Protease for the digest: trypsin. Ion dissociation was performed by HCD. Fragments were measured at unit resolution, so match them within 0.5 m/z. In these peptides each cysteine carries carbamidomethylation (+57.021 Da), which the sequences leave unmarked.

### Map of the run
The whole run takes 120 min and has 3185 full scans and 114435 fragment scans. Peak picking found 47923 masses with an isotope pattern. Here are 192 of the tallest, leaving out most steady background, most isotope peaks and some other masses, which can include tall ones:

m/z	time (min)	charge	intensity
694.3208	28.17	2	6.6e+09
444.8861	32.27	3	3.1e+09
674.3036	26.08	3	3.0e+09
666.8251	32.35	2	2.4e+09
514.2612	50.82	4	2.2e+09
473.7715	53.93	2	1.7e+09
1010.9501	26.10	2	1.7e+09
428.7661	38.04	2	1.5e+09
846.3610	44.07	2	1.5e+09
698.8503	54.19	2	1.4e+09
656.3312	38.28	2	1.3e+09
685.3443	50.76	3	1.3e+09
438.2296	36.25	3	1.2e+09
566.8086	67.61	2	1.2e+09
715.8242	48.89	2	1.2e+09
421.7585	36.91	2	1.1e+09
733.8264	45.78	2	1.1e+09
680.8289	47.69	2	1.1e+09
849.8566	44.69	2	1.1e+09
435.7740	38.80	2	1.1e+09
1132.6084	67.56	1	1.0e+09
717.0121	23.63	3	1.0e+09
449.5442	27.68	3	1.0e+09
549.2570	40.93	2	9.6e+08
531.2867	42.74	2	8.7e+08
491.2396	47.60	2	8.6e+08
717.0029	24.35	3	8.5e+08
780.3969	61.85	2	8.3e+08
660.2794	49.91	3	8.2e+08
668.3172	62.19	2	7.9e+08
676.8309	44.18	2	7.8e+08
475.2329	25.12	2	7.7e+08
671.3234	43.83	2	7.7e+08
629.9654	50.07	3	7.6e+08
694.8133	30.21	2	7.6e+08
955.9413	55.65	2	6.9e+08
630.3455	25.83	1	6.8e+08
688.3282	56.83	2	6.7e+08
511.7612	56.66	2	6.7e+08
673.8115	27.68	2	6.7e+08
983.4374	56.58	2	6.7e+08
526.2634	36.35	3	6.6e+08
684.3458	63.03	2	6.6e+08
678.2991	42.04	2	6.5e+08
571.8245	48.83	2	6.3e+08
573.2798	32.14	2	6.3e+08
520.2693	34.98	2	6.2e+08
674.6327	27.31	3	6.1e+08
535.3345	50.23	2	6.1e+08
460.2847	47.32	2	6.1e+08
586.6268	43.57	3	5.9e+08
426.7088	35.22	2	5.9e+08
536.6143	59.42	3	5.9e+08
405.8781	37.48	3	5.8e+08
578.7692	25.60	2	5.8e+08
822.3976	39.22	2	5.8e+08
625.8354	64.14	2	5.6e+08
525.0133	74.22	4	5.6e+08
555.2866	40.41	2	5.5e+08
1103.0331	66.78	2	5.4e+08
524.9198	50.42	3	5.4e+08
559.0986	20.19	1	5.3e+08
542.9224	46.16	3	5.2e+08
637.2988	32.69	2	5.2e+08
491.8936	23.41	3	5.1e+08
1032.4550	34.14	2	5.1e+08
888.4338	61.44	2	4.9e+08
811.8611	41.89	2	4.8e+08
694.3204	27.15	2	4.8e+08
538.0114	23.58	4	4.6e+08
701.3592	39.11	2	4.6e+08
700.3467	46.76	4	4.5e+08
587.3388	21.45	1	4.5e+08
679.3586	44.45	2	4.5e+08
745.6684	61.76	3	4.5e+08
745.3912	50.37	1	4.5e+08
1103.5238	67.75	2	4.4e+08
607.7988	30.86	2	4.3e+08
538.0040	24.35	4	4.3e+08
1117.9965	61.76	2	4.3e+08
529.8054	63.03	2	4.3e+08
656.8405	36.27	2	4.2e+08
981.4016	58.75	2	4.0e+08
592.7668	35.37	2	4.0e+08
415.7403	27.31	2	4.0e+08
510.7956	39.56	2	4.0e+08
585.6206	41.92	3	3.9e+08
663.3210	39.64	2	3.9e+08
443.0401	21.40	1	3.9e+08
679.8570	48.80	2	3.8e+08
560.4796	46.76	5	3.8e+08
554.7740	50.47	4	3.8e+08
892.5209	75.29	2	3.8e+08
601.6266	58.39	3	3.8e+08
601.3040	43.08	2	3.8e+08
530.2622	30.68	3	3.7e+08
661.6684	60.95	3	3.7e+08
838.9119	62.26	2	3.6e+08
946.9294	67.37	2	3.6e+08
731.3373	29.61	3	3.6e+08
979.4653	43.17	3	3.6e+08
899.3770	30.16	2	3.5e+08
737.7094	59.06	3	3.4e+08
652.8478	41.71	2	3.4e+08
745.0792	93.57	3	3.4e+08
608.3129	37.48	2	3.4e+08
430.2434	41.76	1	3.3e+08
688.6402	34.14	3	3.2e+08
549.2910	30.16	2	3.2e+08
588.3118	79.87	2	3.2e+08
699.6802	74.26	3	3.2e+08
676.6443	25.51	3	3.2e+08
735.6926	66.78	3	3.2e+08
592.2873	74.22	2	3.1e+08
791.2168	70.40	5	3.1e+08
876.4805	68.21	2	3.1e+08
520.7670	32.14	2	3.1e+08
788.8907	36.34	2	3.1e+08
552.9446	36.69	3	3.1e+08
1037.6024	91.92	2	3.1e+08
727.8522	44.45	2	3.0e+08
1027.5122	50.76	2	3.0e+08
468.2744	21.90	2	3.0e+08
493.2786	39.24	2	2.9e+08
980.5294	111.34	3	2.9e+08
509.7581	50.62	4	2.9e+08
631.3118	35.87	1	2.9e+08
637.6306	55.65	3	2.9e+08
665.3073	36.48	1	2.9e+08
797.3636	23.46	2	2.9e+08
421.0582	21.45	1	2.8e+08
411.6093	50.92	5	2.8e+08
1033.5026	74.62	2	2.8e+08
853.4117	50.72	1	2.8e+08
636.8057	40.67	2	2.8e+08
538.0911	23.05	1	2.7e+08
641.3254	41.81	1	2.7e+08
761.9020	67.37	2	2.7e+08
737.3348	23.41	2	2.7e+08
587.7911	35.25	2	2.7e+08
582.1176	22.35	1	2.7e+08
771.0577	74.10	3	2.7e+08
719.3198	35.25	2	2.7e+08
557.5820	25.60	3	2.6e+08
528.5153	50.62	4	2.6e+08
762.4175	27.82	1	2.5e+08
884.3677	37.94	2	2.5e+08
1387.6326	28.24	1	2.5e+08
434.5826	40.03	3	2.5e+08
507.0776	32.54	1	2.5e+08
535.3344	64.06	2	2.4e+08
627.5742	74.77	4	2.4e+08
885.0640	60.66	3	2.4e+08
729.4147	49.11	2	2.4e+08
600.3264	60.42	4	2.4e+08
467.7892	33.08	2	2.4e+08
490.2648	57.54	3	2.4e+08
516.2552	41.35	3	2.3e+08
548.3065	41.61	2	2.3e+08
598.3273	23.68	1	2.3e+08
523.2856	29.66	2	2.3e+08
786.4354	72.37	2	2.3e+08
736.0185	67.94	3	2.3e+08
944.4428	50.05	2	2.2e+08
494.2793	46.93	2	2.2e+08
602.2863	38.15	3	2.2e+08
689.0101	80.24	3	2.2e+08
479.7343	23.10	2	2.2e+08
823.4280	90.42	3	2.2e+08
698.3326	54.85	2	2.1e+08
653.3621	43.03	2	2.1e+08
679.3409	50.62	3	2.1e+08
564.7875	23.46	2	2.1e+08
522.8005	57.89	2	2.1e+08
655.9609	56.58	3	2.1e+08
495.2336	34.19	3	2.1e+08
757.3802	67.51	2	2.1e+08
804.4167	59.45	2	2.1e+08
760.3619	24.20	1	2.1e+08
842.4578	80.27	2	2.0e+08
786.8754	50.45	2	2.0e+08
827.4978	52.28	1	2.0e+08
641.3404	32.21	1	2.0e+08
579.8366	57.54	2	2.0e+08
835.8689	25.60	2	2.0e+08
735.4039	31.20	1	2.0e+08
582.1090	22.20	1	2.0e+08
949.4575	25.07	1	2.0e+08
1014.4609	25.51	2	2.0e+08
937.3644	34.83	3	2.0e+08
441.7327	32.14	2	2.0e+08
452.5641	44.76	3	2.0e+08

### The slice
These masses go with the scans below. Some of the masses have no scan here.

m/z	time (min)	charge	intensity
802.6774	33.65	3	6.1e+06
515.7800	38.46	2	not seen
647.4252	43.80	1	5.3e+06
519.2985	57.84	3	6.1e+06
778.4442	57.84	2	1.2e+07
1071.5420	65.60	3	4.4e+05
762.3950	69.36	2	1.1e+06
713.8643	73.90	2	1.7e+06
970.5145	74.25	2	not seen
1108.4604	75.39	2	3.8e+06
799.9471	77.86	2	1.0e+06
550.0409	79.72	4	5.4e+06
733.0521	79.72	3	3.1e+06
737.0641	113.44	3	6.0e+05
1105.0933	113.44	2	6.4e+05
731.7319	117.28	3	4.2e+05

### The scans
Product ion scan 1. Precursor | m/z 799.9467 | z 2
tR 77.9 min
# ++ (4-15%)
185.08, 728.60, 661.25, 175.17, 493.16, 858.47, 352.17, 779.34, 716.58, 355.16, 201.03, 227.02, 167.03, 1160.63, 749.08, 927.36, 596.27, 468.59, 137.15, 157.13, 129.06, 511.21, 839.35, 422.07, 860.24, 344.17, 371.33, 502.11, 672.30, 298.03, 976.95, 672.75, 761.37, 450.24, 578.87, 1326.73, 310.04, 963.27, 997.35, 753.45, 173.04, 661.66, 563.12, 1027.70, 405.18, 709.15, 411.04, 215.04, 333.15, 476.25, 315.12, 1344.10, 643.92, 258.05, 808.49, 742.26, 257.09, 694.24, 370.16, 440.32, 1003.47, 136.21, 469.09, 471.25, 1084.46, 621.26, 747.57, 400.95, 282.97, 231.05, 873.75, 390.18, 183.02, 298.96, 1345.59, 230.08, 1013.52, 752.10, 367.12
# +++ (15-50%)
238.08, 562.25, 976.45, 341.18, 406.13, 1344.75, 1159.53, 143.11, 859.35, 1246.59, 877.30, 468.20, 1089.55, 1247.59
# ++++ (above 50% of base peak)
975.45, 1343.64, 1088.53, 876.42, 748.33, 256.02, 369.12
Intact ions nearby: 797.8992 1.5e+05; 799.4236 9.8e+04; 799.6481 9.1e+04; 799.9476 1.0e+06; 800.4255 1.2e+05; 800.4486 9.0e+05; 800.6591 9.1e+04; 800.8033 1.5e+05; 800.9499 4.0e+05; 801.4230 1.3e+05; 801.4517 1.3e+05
Fragment assignments:
b1	143.11
y1-H2O	157.13
y1	175.17
y2-NH3	215.04
b2-H2O	238.08
b2	256.02
y4	406.13
b4	440.32
b5-H2O	493.16
b5	511.21
y6	562.25
y6 iso1	563.12
a6	596.27
y7	661.25
y14²⁺	672.30
y8	748.33
y9-H2O	858.47
y9-NH3	859.35
y9-NH3 iso1	860.24
y9	876.42
y9 iso1	877.30
y10	975.45
y10 iso1	976.45
y11	1088.53
y11 iso1	1089.55
y12	1159.53
y12 iso1	1160.63
y13	1246.59
y13 iso1	1247.59
y14-NH3	1326.73
y14	1343.64
Sequences that fit:
1. (carb)-VLPSAIVQSVGVSSGR (probable)

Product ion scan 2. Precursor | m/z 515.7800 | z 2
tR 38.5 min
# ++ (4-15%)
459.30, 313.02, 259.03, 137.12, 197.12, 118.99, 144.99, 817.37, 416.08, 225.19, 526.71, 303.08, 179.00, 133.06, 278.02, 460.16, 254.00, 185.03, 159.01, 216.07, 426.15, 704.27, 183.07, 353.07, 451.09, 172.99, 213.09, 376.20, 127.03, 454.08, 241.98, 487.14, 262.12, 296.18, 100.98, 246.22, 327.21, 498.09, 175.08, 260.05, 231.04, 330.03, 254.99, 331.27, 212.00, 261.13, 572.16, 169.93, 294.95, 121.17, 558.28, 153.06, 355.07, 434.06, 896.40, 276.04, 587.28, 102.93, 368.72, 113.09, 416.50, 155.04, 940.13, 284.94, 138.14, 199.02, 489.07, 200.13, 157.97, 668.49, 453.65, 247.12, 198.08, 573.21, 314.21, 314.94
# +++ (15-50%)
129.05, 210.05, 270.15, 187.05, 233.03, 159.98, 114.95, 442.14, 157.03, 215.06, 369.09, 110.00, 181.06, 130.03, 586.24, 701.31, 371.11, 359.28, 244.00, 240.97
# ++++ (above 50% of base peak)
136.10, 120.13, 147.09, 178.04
Fragment assignments:
a1	100.98
y1-H2O	129.05
y1	147.09
b2 or y2	244.00
a3	303.08
b4-H2O	426.15
y4	459.30
b5	572.16
Sequences that fit:
1. QDSLQKSPK (possible)
2. EEAELVKGR (unlikely)

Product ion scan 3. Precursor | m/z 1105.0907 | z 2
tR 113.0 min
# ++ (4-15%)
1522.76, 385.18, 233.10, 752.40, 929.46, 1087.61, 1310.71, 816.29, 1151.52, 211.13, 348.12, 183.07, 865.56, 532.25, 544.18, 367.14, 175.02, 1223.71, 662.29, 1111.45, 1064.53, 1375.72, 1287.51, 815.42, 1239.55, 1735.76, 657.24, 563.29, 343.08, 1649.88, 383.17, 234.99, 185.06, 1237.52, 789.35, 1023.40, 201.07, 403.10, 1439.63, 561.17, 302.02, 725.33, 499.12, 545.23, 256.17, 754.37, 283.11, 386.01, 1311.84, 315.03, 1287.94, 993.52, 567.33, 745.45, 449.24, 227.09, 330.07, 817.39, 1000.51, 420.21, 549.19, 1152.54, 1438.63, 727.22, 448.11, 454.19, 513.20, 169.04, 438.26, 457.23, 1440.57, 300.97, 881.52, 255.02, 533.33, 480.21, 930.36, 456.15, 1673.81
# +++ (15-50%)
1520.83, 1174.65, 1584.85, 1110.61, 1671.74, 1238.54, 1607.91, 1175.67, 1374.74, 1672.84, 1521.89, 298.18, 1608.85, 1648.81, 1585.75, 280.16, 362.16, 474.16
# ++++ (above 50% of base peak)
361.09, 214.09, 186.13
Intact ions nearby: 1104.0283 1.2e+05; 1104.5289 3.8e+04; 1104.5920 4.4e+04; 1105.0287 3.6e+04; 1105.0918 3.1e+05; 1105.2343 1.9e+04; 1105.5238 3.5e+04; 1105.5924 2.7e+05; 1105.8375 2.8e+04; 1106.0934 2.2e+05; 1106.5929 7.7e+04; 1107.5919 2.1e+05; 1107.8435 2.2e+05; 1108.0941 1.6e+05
Fragment assignments:
y1	175.02
a2	186.13
b2	214.09
b3-H2O	343.08
b3	361.09
b3 iso1	362.16
b4-H2O	456.15
b4-NH3	457.23
b4	474.16
b5-NH3	544.18
b5	561.17
y5	563.29
y11-H2O²⁺	567.33
y6	662.29
b7-NH3	754.37
y9	993.52
y10	1064.53
y11	1151.52
y11 iso1	1152.54
y12	1238.54
y12 iso1	1239.55
y14	1438.63
y16	1648.81
y16 iso1	1649.88
y17	1735.76
Sequences that fit:
1. NVFISPLSISSALAM(ox)VLM(ox)GAR (possible)
2. NVFISPLSLSSALAM(ox)VLM(ox)GAR (possible)

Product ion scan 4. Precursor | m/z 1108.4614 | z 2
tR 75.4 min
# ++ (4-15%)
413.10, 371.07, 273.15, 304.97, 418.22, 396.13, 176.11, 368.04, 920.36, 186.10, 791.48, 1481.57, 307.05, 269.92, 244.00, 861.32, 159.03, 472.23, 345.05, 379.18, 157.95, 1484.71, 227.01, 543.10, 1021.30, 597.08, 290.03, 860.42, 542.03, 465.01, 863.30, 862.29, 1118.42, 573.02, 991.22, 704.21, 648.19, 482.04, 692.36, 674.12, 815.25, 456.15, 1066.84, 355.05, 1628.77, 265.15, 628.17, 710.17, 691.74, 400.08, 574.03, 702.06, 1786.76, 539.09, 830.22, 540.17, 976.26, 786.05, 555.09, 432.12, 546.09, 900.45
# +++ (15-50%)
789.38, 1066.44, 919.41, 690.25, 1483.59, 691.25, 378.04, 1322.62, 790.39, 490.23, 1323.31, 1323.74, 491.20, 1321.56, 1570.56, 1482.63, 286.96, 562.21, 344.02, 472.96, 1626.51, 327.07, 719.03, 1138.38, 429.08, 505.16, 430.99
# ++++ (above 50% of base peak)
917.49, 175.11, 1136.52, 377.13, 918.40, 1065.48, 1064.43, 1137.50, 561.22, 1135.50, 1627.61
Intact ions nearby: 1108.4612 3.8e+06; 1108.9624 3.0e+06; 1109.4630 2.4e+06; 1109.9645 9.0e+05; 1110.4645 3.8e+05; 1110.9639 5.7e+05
Fragment assignments:
y1	175.11
b2-NH3	269.92
b2	286.96
y2	290.03
b3-NH3	327.07
b3	344.02
y3	377.13
b4-H2O	413.10
b4	430.99
y4-H2O	472.23
y4	490.23
y5	561.22
y5 iso1	562.21
b6	648.19
y6	690.25
y7	789.38
y7 iso1	790.39
y8	860.42
y9-NH3	900.45
y9	917.49
y10	1064.43
y11	1135.50
y12	1321.56
y13	1481.57
Sequences that fit:
1. (carb)-DQGSCGSCWAFGAVEAISDR (likely)

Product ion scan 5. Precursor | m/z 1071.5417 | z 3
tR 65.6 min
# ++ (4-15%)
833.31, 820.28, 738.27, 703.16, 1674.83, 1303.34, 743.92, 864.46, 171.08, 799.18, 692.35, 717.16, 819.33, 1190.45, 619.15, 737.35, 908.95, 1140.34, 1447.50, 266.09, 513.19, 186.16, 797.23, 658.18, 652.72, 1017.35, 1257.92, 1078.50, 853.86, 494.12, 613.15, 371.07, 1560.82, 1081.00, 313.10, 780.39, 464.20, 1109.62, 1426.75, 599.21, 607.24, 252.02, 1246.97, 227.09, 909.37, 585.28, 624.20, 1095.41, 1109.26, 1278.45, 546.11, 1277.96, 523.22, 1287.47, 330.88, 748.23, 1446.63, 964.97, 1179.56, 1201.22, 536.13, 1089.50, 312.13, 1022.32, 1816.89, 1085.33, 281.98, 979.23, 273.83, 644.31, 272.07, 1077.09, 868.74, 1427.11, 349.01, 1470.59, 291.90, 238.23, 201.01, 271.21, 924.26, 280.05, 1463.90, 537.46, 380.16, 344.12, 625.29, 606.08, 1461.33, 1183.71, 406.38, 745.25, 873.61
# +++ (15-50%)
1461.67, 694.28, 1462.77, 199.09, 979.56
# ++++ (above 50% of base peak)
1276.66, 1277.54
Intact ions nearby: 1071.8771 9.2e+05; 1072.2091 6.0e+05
Fragment assignments:
a2	171.08
b2	199.09
y2-NH3	272.07
b3-H2O	344.12
y4	523.22
a5	536.13
y5-NH3	607.24
b12²⁺	619.15
y5	624.20
y12²⁺ or b7-NH3	703.16
y6	737.35
b8	833.31
y8 or y18-H2O²⁺	979.56
b20²⁺	1017.35
y9	1078.50
y10	1179.56
y22²⁺	1190.45
y11	1276.66
y11 iso1	1277.54
y13	1461.67
y14	1560.82
y15	1674.83
Sequences that fit:
1. TPYSDGVLYGSPTAENVGKPTVIEITAYNR (confident)

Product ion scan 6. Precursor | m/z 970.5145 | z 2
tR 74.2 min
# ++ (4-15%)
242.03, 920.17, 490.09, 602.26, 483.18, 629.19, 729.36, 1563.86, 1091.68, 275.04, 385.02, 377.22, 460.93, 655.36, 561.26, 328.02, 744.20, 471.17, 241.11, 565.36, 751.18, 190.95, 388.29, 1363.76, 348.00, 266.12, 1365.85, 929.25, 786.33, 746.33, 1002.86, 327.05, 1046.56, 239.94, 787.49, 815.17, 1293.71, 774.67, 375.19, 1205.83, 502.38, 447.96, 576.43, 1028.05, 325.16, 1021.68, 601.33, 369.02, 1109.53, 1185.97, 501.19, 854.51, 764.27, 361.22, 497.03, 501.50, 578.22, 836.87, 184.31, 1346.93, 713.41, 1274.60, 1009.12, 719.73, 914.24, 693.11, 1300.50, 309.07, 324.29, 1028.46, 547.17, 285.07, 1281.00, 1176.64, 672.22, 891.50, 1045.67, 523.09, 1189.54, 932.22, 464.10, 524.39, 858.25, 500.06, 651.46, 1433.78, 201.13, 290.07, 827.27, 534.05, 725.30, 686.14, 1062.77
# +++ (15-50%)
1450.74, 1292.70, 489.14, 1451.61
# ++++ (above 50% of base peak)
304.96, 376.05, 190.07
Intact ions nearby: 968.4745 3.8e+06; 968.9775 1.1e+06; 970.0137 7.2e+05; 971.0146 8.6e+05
Fragment assignments:
y2	275.04
a3	348.00
b3	376.05
b3 iso1	377.22
y3	388.29
b4-H2O	471.17
b4	489.14
y4	501.19
y5	602.26
b6-H2O	629.19
y10	1091.68
y12-H2O	1274.60
y12	1292.70
y12 iso1	1293.71
y13	1363.76
y14-NH3	1433.78
y14	1450.74
y14 iso1	1451.61
y15	1563.86
Sequences that fit:
1. MDELSASNGTFALTLLKK with an M+1 precursor (confident)

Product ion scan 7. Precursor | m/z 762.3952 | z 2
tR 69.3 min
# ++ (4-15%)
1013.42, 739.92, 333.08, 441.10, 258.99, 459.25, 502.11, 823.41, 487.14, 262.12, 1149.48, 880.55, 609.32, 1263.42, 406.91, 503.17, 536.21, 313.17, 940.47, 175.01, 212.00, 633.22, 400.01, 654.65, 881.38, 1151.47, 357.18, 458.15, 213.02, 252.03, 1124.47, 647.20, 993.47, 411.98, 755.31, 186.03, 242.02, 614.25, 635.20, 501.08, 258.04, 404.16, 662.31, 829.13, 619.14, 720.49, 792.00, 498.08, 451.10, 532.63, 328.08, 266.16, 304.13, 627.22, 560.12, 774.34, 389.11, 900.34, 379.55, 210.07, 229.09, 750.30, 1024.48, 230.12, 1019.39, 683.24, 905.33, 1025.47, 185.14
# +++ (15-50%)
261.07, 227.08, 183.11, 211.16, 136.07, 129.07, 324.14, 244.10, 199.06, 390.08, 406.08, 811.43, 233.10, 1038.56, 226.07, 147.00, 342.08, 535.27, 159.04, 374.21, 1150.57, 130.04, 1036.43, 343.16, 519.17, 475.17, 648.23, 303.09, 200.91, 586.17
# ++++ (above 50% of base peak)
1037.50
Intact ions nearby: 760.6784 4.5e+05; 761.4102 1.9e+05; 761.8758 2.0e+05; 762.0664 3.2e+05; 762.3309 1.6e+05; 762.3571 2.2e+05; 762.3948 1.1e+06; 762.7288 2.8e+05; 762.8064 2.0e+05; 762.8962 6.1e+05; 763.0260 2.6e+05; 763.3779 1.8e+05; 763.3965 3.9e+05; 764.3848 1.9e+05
Fragment assignments:
y1-H2O	129.07
y1	147.00
a2	233.10
b2	261.07
b3	374.21
y3 or y6²⁺	406.08
a4	459.25
b4	487.14
y4	535.27
y5	648.23
y6	811.43
y7	940.47
y8	1037.50
y8 iso1	1038.56
y9	1150.57
y9 iso1	1151.47
Sequences that fit:
1. YPILPEYLQ(deam)CVK (probable)

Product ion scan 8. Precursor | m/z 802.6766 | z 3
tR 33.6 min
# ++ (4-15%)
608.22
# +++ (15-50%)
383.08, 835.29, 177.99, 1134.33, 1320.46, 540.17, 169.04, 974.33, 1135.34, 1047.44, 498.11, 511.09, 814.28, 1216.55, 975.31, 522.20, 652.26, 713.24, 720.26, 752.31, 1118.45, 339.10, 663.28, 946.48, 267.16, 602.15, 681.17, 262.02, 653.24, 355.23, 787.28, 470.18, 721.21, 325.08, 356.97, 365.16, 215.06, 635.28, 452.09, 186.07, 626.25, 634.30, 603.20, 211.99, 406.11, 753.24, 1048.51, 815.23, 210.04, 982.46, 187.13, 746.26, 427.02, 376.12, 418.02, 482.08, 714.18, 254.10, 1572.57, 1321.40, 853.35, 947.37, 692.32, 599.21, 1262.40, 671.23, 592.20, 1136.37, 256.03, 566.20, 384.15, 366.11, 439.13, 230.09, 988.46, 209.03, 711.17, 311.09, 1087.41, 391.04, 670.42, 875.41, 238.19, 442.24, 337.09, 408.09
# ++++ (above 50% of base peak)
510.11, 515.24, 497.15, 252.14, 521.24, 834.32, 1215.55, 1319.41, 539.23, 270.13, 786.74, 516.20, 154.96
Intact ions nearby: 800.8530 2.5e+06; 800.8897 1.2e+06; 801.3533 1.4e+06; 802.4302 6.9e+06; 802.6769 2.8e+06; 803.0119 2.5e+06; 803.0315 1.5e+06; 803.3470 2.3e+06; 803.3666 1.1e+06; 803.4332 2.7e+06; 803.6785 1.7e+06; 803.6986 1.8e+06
Fragment assignments:
b4²⁺	256.03
b2	267.16
y4²⁺	270.13
y3	376.12
b4	510.11
b4 iso1	511.09
y4	539.23
y5-H2O	608.22
y5	626.25
a6	692.32
y6	713.24
y6 iso1	714.18
b6	720.26
y14²⁺	786.74
y7	814.28
y7 iso1	815.23
b7	834.32
b7 iso1	835.29
y8	974.33
b9	988.46
b10	1087.41
y9	1134.33
y9 iso1	1135.34
y10	1262.40
y11	1319.41
y11 iso1	1320.46
y14	1572.57
Sequences that fit:
1. HEENPINPGVGQCCTSSYSNR (confident)

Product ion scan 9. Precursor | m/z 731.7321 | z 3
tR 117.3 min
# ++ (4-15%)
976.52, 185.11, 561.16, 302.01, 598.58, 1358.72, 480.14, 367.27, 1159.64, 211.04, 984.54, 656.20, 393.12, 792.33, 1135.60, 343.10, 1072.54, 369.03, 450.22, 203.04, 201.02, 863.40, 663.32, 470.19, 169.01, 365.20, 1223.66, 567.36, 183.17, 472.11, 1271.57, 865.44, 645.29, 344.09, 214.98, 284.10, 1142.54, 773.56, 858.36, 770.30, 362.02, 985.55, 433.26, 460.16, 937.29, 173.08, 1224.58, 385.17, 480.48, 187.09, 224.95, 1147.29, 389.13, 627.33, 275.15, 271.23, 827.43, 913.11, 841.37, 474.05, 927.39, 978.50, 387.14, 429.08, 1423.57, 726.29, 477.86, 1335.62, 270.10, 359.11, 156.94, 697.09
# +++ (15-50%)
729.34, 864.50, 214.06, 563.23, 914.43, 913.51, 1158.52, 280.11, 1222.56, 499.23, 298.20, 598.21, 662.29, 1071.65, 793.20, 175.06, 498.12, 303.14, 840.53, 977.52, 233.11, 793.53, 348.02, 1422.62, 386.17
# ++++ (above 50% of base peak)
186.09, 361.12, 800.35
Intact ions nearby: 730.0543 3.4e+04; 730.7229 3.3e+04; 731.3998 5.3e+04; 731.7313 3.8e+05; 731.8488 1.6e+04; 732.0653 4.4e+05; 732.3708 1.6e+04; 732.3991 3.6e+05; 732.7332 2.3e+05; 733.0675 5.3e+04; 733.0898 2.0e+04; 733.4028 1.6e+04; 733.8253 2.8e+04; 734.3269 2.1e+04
Fragment assignments:
y1	175.06
a2	186.09
b2	214.06
y3	303.14
b3-H2O	343.10
b3	361.12
b3 iso1	362.02
y4	450.22
b5	561.16
y5	563.23
y6-NH3	645.29
y6	662.29
y6 iso1	663.32
b8	858.36
b17-H2O²⁺	863.40
y8	864.50
y8 iso1	865.44
y9	977.52
y9 iso1	978.50
y11	1135.60
y12	1222.56
y12 iso1	1223.66
y13	1335.62
y14	1422.62
y14 iso1	1423.57
Sequences that fit:
1. NVFISPLSISSALAMVLM(ox)GAR (possible)
2. NVFISPLSLSSALAMVLM(ox)GAR (possible)

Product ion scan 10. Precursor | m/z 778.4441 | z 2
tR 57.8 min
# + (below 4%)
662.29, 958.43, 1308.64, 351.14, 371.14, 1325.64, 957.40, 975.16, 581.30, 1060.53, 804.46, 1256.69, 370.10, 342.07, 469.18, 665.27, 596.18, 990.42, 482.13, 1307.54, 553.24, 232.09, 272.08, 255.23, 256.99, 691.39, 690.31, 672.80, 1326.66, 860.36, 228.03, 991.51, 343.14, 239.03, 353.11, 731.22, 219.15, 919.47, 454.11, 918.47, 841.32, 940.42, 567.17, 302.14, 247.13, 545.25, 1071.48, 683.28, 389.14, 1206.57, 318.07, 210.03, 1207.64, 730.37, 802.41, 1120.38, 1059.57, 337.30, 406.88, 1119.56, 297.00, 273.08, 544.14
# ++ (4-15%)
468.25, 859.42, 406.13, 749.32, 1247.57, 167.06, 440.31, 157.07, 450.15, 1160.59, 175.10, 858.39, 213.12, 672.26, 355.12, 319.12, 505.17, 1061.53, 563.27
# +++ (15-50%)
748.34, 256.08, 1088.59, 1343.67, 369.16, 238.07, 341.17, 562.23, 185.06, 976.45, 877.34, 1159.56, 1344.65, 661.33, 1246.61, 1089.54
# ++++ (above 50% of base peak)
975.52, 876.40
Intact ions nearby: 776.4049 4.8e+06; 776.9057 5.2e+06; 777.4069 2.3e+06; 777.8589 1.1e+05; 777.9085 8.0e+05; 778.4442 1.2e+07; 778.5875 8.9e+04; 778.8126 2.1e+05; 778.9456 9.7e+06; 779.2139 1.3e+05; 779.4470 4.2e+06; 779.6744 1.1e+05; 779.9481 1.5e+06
Against scan 1, this peptide measures about 43.01 Da lighter. Recurring here: that scan's y7, y8, y9, y10, y11, y12, y13 and y14. Shifted by that mass: that scan's b2 to 213.12, b5 to 468.25.
Fragment assignments:
y1-H2O	157.07
y1	175.10
a2	185.06
b2	213.12
y2	232.09
y3	319.12
a4	369.16
y4	406.13
a5	440.31
b5-H2O	450.15
b5	468.25
b5 iso1	469.18
y5	505.17
a6	553.24
y6	562.23
b6	581.30
y7	661.33
y8-H2O	730.37
y8-NH3	731.22
y8	748.34
y8 iso1	749.32
y9-H2O	858.39
y9-NH3	859.42
y9-NH3 iso1	860.36
y9	876.40
y9 iso1	877.34
y10-H2O	957.40
y10-NH3	958.43
y10	975.52
y10 iso1	976.45
y11	1088.59
y11 iso1	1089.54
y12	1159.56
y12 iso1	1160.59
y13	1246.61
y13 iso1	1247.57
y14-H2O	1325.64
y14	1343.67
y14 iso1	1344.65
Sequences that fit:
1. VLPSAIVQSVGVSSGR (confident)

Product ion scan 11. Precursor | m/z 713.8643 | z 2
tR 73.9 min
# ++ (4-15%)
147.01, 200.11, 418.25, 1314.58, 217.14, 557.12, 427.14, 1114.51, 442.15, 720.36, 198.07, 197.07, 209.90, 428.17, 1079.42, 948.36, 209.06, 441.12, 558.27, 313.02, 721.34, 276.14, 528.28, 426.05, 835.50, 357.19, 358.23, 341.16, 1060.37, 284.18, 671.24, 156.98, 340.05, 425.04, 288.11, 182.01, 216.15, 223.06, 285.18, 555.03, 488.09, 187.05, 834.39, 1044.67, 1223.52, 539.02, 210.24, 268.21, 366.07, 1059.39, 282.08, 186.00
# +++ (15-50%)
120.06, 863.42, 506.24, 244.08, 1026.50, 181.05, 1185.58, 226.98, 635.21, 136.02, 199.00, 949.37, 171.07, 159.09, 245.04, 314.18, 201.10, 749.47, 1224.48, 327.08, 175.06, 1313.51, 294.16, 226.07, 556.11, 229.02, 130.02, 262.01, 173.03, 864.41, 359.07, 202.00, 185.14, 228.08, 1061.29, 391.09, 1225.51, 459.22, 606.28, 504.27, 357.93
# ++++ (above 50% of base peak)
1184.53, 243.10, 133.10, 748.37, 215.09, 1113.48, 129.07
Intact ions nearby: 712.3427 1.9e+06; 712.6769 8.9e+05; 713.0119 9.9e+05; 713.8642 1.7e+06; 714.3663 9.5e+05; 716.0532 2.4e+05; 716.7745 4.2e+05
Fragment assignments:
F immonium	120.06
Y immonium	136.02
y1	175.06
a2	215.09
b2	243.10
y2	288.11
b3	314.18
y4	506.24
y5	635.21
y6	748.37
y6 iso1	749.47
y7	863.42
y7 iso1	864.41
y8	1026.50
y9	1113.48
y9 iso1	1114.51
y10	1184.53
y10 iso1	1185.58
y11	1313.51
y11 iso1	1314.58
Sequences that fit:
1. LEASYDLEAFLR (confident)

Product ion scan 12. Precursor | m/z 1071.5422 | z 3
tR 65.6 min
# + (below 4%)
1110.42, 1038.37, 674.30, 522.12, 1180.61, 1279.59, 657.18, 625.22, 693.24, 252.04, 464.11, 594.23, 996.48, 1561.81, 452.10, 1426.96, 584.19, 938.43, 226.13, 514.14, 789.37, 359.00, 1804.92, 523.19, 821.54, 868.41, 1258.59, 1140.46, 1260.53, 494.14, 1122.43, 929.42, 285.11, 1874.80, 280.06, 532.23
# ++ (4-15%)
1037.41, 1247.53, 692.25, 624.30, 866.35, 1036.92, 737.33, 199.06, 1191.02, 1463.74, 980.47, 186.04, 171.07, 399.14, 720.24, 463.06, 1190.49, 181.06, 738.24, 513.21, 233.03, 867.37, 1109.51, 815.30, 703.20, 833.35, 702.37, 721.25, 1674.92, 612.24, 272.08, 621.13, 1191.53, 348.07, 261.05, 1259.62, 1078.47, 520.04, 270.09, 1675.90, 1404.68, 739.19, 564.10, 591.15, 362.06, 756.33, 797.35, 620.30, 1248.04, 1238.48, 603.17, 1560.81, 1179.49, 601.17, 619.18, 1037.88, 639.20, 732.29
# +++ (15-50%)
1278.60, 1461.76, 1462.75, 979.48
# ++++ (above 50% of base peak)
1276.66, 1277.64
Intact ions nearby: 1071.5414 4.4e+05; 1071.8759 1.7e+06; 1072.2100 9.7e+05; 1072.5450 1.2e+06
Same precursor as scan 5 and at about the same time. Shared peaks include that scan's b8, y5, y6, y9, y11, y13, y14 and y15.
Fragment assignments:
a2	171.07
b2-H2O	181.06
b2	199.06
y2-NH3	272.08
b3	362.06
y3	452.10
b5	564.10
b6-H2O	603.17
b6	621.13
y5	624.30
y5 iso1	625.22
a7	692.25
b7	720.24
y6	737.33
b8	833.35
y7	866.35
y8	979.48
y8 iso1	980.47
b9	996.48
y19²⁺	1037.41
y9	1078.47
b11-H2O	1122.43
b11	1140.46
y22²⁺	1191.02
y23²⁺	1247.53
y11-H2O	1258.59
y11-NH3	1259.62
y11-NH3 iso1	1260.53
y11	1276.66
y11 iso1	1277.64
y12	1404.68
y13	1461.76
y14	1560.81
y14 iso1	1561.81
y15	1674.92
y15 iso1	1675.90
Sequences that fit:
1. TPYSDGVLYGSPTAENVGKPTVIEITAYNR (confident)

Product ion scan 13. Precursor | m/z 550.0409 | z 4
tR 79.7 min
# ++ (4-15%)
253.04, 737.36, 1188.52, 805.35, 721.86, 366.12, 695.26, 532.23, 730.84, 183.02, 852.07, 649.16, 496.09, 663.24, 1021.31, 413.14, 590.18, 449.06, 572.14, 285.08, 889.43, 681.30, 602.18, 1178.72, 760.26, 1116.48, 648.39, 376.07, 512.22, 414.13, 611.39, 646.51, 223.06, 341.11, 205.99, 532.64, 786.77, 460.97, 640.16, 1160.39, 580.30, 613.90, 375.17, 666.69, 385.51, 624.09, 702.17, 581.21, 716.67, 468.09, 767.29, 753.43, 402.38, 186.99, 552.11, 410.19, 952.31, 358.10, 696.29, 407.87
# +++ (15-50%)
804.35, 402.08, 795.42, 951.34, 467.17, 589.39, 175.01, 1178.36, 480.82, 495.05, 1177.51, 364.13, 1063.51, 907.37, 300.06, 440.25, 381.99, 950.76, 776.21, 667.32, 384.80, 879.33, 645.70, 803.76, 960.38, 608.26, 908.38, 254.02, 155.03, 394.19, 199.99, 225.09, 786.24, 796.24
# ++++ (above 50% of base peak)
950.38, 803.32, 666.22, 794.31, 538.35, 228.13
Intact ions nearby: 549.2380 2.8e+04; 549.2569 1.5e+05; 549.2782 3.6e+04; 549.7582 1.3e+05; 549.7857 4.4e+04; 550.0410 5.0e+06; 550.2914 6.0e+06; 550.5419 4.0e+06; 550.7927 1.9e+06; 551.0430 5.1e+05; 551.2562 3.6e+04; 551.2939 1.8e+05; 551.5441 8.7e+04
Fragment assignments:
y1	175.01
b2-H2O	225.09
b3	358.10
y3	375.17
y6²⁺	402.08
a4	467.17
b4	495.05
b4 iso1	496.09
y4	538.35
y9²⁺	589.39
b5	608.26
y10²⁺	645.70
y5	666.22
y12²⁺	730.84
b6	737.36
b7	794.31
y6	803.32
y14²⁺	852.07
a8	879.33
b8	907.37
b8 iso1	908.38
y7	950.38
y8	1063.51
b10-H2O	1116.48
y9	1177.51
Sequences that fit:
1. LEDHLEGIINIFHQYSIR (confident)

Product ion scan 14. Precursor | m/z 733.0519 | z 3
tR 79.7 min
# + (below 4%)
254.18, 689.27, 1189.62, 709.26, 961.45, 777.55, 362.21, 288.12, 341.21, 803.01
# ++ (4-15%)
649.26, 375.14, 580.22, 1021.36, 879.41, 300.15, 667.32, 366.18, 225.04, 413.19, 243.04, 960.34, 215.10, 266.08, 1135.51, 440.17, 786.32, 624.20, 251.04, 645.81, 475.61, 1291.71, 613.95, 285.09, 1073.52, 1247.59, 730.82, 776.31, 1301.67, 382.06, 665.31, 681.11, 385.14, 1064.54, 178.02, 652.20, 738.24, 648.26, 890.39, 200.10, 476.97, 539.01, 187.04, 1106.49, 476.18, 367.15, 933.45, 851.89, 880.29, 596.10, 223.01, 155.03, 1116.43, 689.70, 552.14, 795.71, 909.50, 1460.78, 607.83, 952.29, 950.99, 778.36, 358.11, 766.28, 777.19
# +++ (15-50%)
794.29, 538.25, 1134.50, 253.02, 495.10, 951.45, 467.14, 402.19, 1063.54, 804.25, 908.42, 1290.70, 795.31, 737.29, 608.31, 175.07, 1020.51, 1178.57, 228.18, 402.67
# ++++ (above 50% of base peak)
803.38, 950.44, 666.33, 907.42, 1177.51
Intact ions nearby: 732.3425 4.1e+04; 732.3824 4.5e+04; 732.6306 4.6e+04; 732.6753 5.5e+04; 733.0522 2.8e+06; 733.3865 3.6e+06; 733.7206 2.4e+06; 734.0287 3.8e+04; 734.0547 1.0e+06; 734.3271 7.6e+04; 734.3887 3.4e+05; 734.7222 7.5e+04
The same neutral mass as scan 13, in a different charge state and at about the same time. The peaks in common include scan 13's y6, y6²⁺, y7, y8, y9, y10²⁺, y12²⁺ and y14²⁺.
Fragment assignments:
y1	175.07
a2	215.10
b2-H2O	225.04
b2	243.04
y2	288.12
b3	358.11
y3	375.14
y6²⁺	402.19
a4	467.14
b4	495.10
y4	538.25
a5 or y9-H2O²⁺	580.22
b11²⁺	624.20
y10²⁺	645.81
y5-H2O	648.26
y5-NH3	649.26
y5	666.33
y5 iso1	667.32
y12²⁺	730.82
b6	737.29
b6 iso1	738.24
b7-H2O	776.31
b7-H2O iso1	777.19
y6-NH3 or y13-H2O²⁺	786.32
b7	794.29
y6	803.38
y6 iso1	804.25
y14²⁺	851.89
a8	879.41
b8	907.42
b8 iso1	908.42
y7-NH3	933.45
y7	950.44
b9	1020.51
b9 iso1	1021.36
y8	1063.54
y8 iso1	1064.54
b10	1134.50
b10 iso1	1135.51
y9	1177.51
y9 iso1	1178.57
b11	1247.59
y10	1290.70
y10 iso1	1291.71
y12	1460.78
Sequences that fit:
1. LEDHLEGIINIFHQYSIR (confident)

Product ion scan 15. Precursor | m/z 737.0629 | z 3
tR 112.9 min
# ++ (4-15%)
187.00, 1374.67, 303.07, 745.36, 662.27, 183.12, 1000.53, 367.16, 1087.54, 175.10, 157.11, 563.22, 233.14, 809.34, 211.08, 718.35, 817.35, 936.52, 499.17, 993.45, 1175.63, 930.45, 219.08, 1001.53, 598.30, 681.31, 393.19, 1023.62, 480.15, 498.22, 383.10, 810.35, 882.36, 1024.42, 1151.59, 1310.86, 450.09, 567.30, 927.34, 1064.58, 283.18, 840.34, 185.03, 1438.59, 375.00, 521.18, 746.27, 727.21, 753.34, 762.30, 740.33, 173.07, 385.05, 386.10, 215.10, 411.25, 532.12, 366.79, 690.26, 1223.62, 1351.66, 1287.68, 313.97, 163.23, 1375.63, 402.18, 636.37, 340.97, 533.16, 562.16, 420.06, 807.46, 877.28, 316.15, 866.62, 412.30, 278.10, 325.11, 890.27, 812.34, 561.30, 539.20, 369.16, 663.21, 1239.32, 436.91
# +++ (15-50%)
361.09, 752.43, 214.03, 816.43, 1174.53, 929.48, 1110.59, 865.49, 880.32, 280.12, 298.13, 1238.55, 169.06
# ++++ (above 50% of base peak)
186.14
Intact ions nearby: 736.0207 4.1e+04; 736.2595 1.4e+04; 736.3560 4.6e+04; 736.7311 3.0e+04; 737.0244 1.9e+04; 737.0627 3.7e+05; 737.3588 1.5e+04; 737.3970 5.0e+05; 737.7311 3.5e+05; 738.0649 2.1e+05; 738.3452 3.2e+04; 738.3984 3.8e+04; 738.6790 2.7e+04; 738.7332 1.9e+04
Fragment assignments:
y1-H2O	157.11
y1	175.10
a2	186.14
b2	214.03
y3	303.07
b3	361.09
y4	450.09
b5	561.30
y5	563.22
y6	662.27
y6 iso1	663.21
y7	809.34
b8-H2O	840.34
y8	880.32
y9	993.45
y10	1064.58
y11	1151.59
y12	1238.55
y13	1351.66
y14	1438.59
Sequences that fit:
1. NVFISPLSISSALAM(ox)VLM(ox)GAR (possible)
2. NVFISPLSLSSALAM(ox)VLM(ox)GAR (possible)

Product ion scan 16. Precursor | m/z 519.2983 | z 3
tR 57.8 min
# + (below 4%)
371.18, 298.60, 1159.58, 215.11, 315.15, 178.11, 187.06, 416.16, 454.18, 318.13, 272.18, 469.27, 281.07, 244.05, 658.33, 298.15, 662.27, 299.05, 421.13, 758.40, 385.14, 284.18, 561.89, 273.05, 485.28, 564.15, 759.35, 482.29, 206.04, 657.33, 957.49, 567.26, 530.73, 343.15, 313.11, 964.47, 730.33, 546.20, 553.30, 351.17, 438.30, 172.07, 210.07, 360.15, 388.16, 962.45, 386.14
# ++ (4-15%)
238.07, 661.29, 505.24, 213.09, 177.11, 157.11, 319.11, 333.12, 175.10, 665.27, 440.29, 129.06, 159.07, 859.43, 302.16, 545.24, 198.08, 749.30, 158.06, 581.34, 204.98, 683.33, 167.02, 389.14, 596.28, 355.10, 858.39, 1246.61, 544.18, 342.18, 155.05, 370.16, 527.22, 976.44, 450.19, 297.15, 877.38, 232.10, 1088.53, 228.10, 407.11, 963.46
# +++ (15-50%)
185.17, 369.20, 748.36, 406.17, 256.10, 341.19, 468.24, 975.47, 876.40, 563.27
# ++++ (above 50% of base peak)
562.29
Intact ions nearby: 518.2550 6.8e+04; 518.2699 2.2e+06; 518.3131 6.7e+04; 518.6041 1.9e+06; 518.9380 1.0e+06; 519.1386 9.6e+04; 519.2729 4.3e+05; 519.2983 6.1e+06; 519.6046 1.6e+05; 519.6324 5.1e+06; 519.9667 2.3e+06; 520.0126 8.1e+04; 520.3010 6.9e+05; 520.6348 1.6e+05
The same neutral mass as scan 10, at another charge and at about the same time. Recurring here: that scan's y6, y7, y8, y9, y10, y11, y12 and y13.
Fragment assignments:
y1-H2O	157.11
y1	175.10
a2	185.17
b2	213.09
y2-NH3	215.11
y2	232.10
y3	319.11
b7²⁺	341.19
a4	369.20
y4-H2O	388.16
y4-NH3	389.14
y4	406.17
y4 iso1	407.11
b5-H2O	450.19
b5	468.24
b5 iso1	469.27
y5	505.24
y6	562.29
b6	581.34
y7	661.29
y7 iso1	662.27
y8	748.36
y8 iso1	749.30
y9	876.40
y9 iso1	877.38
y10	975.47
y10 iso1	976.44
y11	1088.53
y12	1159.58
y13	1246.61
Sequences that fit:
1. VLPSAIVQSVGVSSGR (confident)

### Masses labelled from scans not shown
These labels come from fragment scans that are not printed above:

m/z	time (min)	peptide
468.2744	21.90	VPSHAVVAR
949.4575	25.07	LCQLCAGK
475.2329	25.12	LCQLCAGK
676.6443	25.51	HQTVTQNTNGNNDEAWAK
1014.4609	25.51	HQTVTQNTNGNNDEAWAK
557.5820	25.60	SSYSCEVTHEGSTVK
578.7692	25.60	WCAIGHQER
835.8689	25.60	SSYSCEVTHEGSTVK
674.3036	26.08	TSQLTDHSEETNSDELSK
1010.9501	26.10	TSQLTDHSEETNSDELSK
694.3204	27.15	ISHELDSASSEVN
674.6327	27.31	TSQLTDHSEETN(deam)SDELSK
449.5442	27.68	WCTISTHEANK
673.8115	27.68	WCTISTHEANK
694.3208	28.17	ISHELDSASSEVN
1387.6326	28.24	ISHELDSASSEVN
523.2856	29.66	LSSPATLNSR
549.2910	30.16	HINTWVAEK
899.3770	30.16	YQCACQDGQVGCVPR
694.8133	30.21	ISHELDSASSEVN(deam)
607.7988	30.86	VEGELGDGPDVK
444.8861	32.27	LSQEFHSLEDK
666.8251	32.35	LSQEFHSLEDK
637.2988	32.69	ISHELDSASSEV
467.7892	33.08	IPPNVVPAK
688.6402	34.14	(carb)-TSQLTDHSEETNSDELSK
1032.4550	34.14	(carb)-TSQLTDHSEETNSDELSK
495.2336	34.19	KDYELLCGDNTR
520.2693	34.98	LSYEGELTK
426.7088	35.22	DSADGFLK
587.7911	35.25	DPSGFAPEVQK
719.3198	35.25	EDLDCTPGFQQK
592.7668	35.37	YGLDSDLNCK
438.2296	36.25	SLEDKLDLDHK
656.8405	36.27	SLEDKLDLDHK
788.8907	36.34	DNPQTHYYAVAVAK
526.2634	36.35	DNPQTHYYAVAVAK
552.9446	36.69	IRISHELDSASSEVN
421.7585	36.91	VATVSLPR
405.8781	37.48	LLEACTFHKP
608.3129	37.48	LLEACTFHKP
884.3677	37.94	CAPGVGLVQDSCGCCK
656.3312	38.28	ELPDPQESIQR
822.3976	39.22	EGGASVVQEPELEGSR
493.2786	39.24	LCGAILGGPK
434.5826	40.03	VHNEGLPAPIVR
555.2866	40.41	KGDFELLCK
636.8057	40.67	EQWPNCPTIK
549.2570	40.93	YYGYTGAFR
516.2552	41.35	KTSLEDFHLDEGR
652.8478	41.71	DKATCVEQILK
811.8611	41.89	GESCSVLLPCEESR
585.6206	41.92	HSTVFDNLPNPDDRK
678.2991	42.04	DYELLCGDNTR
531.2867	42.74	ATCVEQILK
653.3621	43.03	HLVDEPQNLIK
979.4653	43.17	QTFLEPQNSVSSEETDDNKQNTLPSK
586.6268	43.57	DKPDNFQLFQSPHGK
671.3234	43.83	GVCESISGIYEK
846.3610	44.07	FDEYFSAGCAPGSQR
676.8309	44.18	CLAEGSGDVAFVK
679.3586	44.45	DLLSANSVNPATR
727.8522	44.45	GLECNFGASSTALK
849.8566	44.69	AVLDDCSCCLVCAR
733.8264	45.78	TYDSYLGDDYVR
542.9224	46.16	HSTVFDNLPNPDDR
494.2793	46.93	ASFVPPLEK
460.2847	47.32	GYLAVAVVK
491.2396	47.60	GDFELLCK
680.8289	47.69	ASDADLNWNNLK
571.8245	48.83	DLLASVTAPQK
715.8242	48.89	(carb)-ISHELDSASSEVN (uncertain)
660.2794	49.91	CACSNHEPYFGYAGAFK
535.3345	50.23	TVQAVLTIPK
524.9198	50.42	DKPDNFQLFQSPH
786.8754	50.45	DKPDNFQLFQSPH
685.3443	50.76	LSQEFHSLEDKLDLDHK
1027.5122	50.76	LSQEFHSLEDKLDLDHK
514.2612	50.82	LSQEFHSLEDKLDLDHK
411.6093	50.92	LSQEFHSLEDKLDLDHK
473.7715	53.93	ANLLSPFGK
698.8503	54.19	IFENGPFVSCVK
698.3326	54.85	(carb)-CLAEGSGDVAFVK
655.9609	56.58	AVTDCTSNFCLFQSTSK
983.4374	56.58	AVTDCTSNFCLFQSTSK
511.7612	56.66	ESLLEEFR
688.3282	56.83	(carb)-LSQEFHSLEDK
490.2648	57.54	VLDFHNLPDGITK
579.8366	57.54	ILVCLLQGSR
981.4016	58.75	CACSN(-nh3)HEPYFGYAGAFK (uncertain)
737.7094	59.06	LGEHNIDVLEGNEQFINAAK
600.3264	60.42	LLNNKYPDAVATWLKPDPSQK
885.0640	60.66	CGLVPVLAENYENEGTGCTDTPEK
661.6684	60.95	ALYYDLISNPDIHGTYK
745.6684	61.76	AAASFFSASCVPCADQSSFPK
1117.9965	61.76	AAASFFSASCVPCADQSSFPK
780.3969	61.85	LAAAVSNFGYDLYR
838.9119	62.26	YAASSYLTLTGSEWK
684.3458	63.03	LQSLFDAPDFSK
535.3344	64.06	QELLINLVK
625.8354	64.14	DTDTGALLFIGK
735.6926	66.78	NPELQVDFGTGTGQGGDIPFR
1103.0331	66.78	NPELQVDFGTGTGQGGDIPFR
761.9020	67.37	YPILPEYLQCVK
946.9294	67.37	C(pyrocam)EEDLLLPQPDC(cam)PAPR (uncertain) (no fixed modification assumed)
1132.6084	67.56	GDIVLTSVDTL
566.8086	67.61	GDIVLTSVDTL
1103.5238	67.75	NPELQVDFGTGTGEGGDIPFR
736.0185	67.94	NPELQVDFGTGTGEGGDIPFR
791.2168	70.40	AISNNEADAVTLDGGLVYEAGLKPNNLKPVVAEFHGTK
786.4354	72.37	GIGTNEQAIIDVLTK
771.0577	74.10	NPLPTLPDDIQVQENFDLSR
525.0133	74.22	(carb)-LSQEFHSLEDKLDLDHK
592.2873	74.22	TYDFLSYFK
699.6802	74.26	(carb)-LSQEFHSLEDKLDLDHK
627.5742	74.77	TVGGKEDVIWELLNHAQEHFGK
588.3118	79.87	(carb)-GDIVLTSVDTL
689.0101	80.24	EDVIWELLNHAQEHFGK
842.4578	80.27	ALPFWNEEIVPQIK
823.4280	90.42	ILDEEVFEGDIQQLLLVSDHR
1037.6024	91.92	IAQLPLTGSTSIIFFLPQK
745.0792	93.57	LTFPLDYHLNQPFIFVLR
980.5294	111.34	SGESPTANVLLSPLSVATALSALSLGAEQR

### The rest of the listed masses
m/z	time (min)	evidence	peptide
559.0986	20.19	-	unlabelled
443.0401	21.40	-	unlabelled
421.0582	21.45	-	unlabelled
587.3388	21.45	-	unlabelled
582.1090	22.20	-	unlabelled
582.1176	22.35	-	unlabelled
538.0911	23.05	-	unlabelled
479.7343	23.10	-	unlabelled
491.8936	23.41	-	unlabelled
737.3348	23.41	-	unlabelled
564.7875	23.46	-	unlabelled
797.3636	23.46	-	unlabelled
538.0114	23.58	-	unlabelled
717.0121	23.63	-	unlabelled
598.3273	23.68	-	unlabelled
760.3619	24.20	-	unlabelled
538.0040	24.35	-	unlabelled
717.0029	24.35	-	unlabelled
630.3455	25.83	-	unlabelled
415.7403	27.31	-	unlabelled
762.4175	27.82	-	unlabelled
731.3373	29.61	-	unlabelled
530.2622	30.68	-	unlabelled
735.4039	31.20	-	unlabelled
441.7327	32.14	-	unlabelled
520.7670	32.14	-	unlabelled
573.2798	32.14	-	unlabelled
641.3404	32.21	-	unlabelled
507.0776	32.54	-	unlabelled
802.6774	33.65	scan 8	HEENPINPGVGQCCTSSYSNR
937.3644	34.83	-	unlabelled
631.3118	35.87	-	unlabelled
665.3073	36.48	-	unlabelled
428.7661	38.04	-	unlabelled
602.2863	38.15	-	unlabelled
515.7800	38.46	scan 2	QDSLQKSPK (uncertain)
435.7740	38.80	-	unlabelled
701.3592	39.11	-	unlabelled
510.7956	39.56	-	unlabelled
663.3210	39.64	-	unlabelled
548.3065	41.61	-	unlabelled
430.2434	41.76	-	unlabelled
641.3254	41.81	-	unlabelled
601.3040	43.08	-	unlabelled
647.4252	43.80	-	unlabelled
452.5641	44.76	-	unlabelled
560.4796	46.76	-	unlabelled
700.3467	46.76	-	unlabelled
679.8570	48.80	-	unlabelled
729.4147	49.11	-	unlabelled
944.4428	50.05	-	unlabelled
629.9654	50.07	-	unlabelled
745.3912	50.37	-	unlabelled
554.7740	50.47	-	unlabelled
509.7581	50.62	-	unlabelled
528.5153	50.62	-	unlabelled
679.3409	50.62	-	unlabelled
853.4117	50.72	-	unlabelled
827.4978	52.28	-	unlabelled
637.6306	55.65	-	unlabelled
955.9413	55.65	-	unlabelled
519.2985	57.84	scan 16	VLPSAIVQSVGVSSGR
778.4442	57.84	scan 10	VLPSAIVQSVGVSSGR
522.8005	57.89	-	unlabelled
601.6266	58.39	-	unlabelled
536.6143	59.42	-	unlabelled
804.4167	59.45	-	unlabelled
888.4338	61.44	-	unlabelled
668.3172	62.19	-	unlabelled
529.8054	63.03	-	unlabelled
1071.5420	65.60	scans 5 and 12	TPYSDGVLYGSPTAENVGKPTVIEITAYNR
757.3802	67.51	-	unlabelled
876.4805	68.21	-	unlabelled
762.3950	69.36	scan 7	YPILPEYLQ(deam)CVK
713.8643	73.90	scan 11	LEASYDLEAFLR
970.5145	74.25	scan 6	MDELSASNGTFALTLLKK with an M+1 precursor
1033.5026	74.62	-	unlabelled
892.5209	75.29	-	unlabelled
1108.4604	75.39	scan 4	(carb)-DQGSCGSCWAFGAVEAISDR (uncertain)
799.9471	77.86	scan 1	(carb)-VLPSAIVQSVGVSSGR
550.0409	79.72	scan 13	LEDHLEGIINIFHQYSIR
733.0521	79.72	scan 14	LEDHLEGIINIFHQYSIR
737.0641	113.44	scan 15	NVFISPLSISSALAM(ox)VLM(ox)GAR (I or L uncertain)
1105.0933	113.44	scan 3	NVFISPLSISSALAM(ox)VLM(ox)GAR (I or L uncertain)
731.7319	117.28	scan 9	NVFISPLSISSALAMVLM(ox)GAR (I or L uncertain)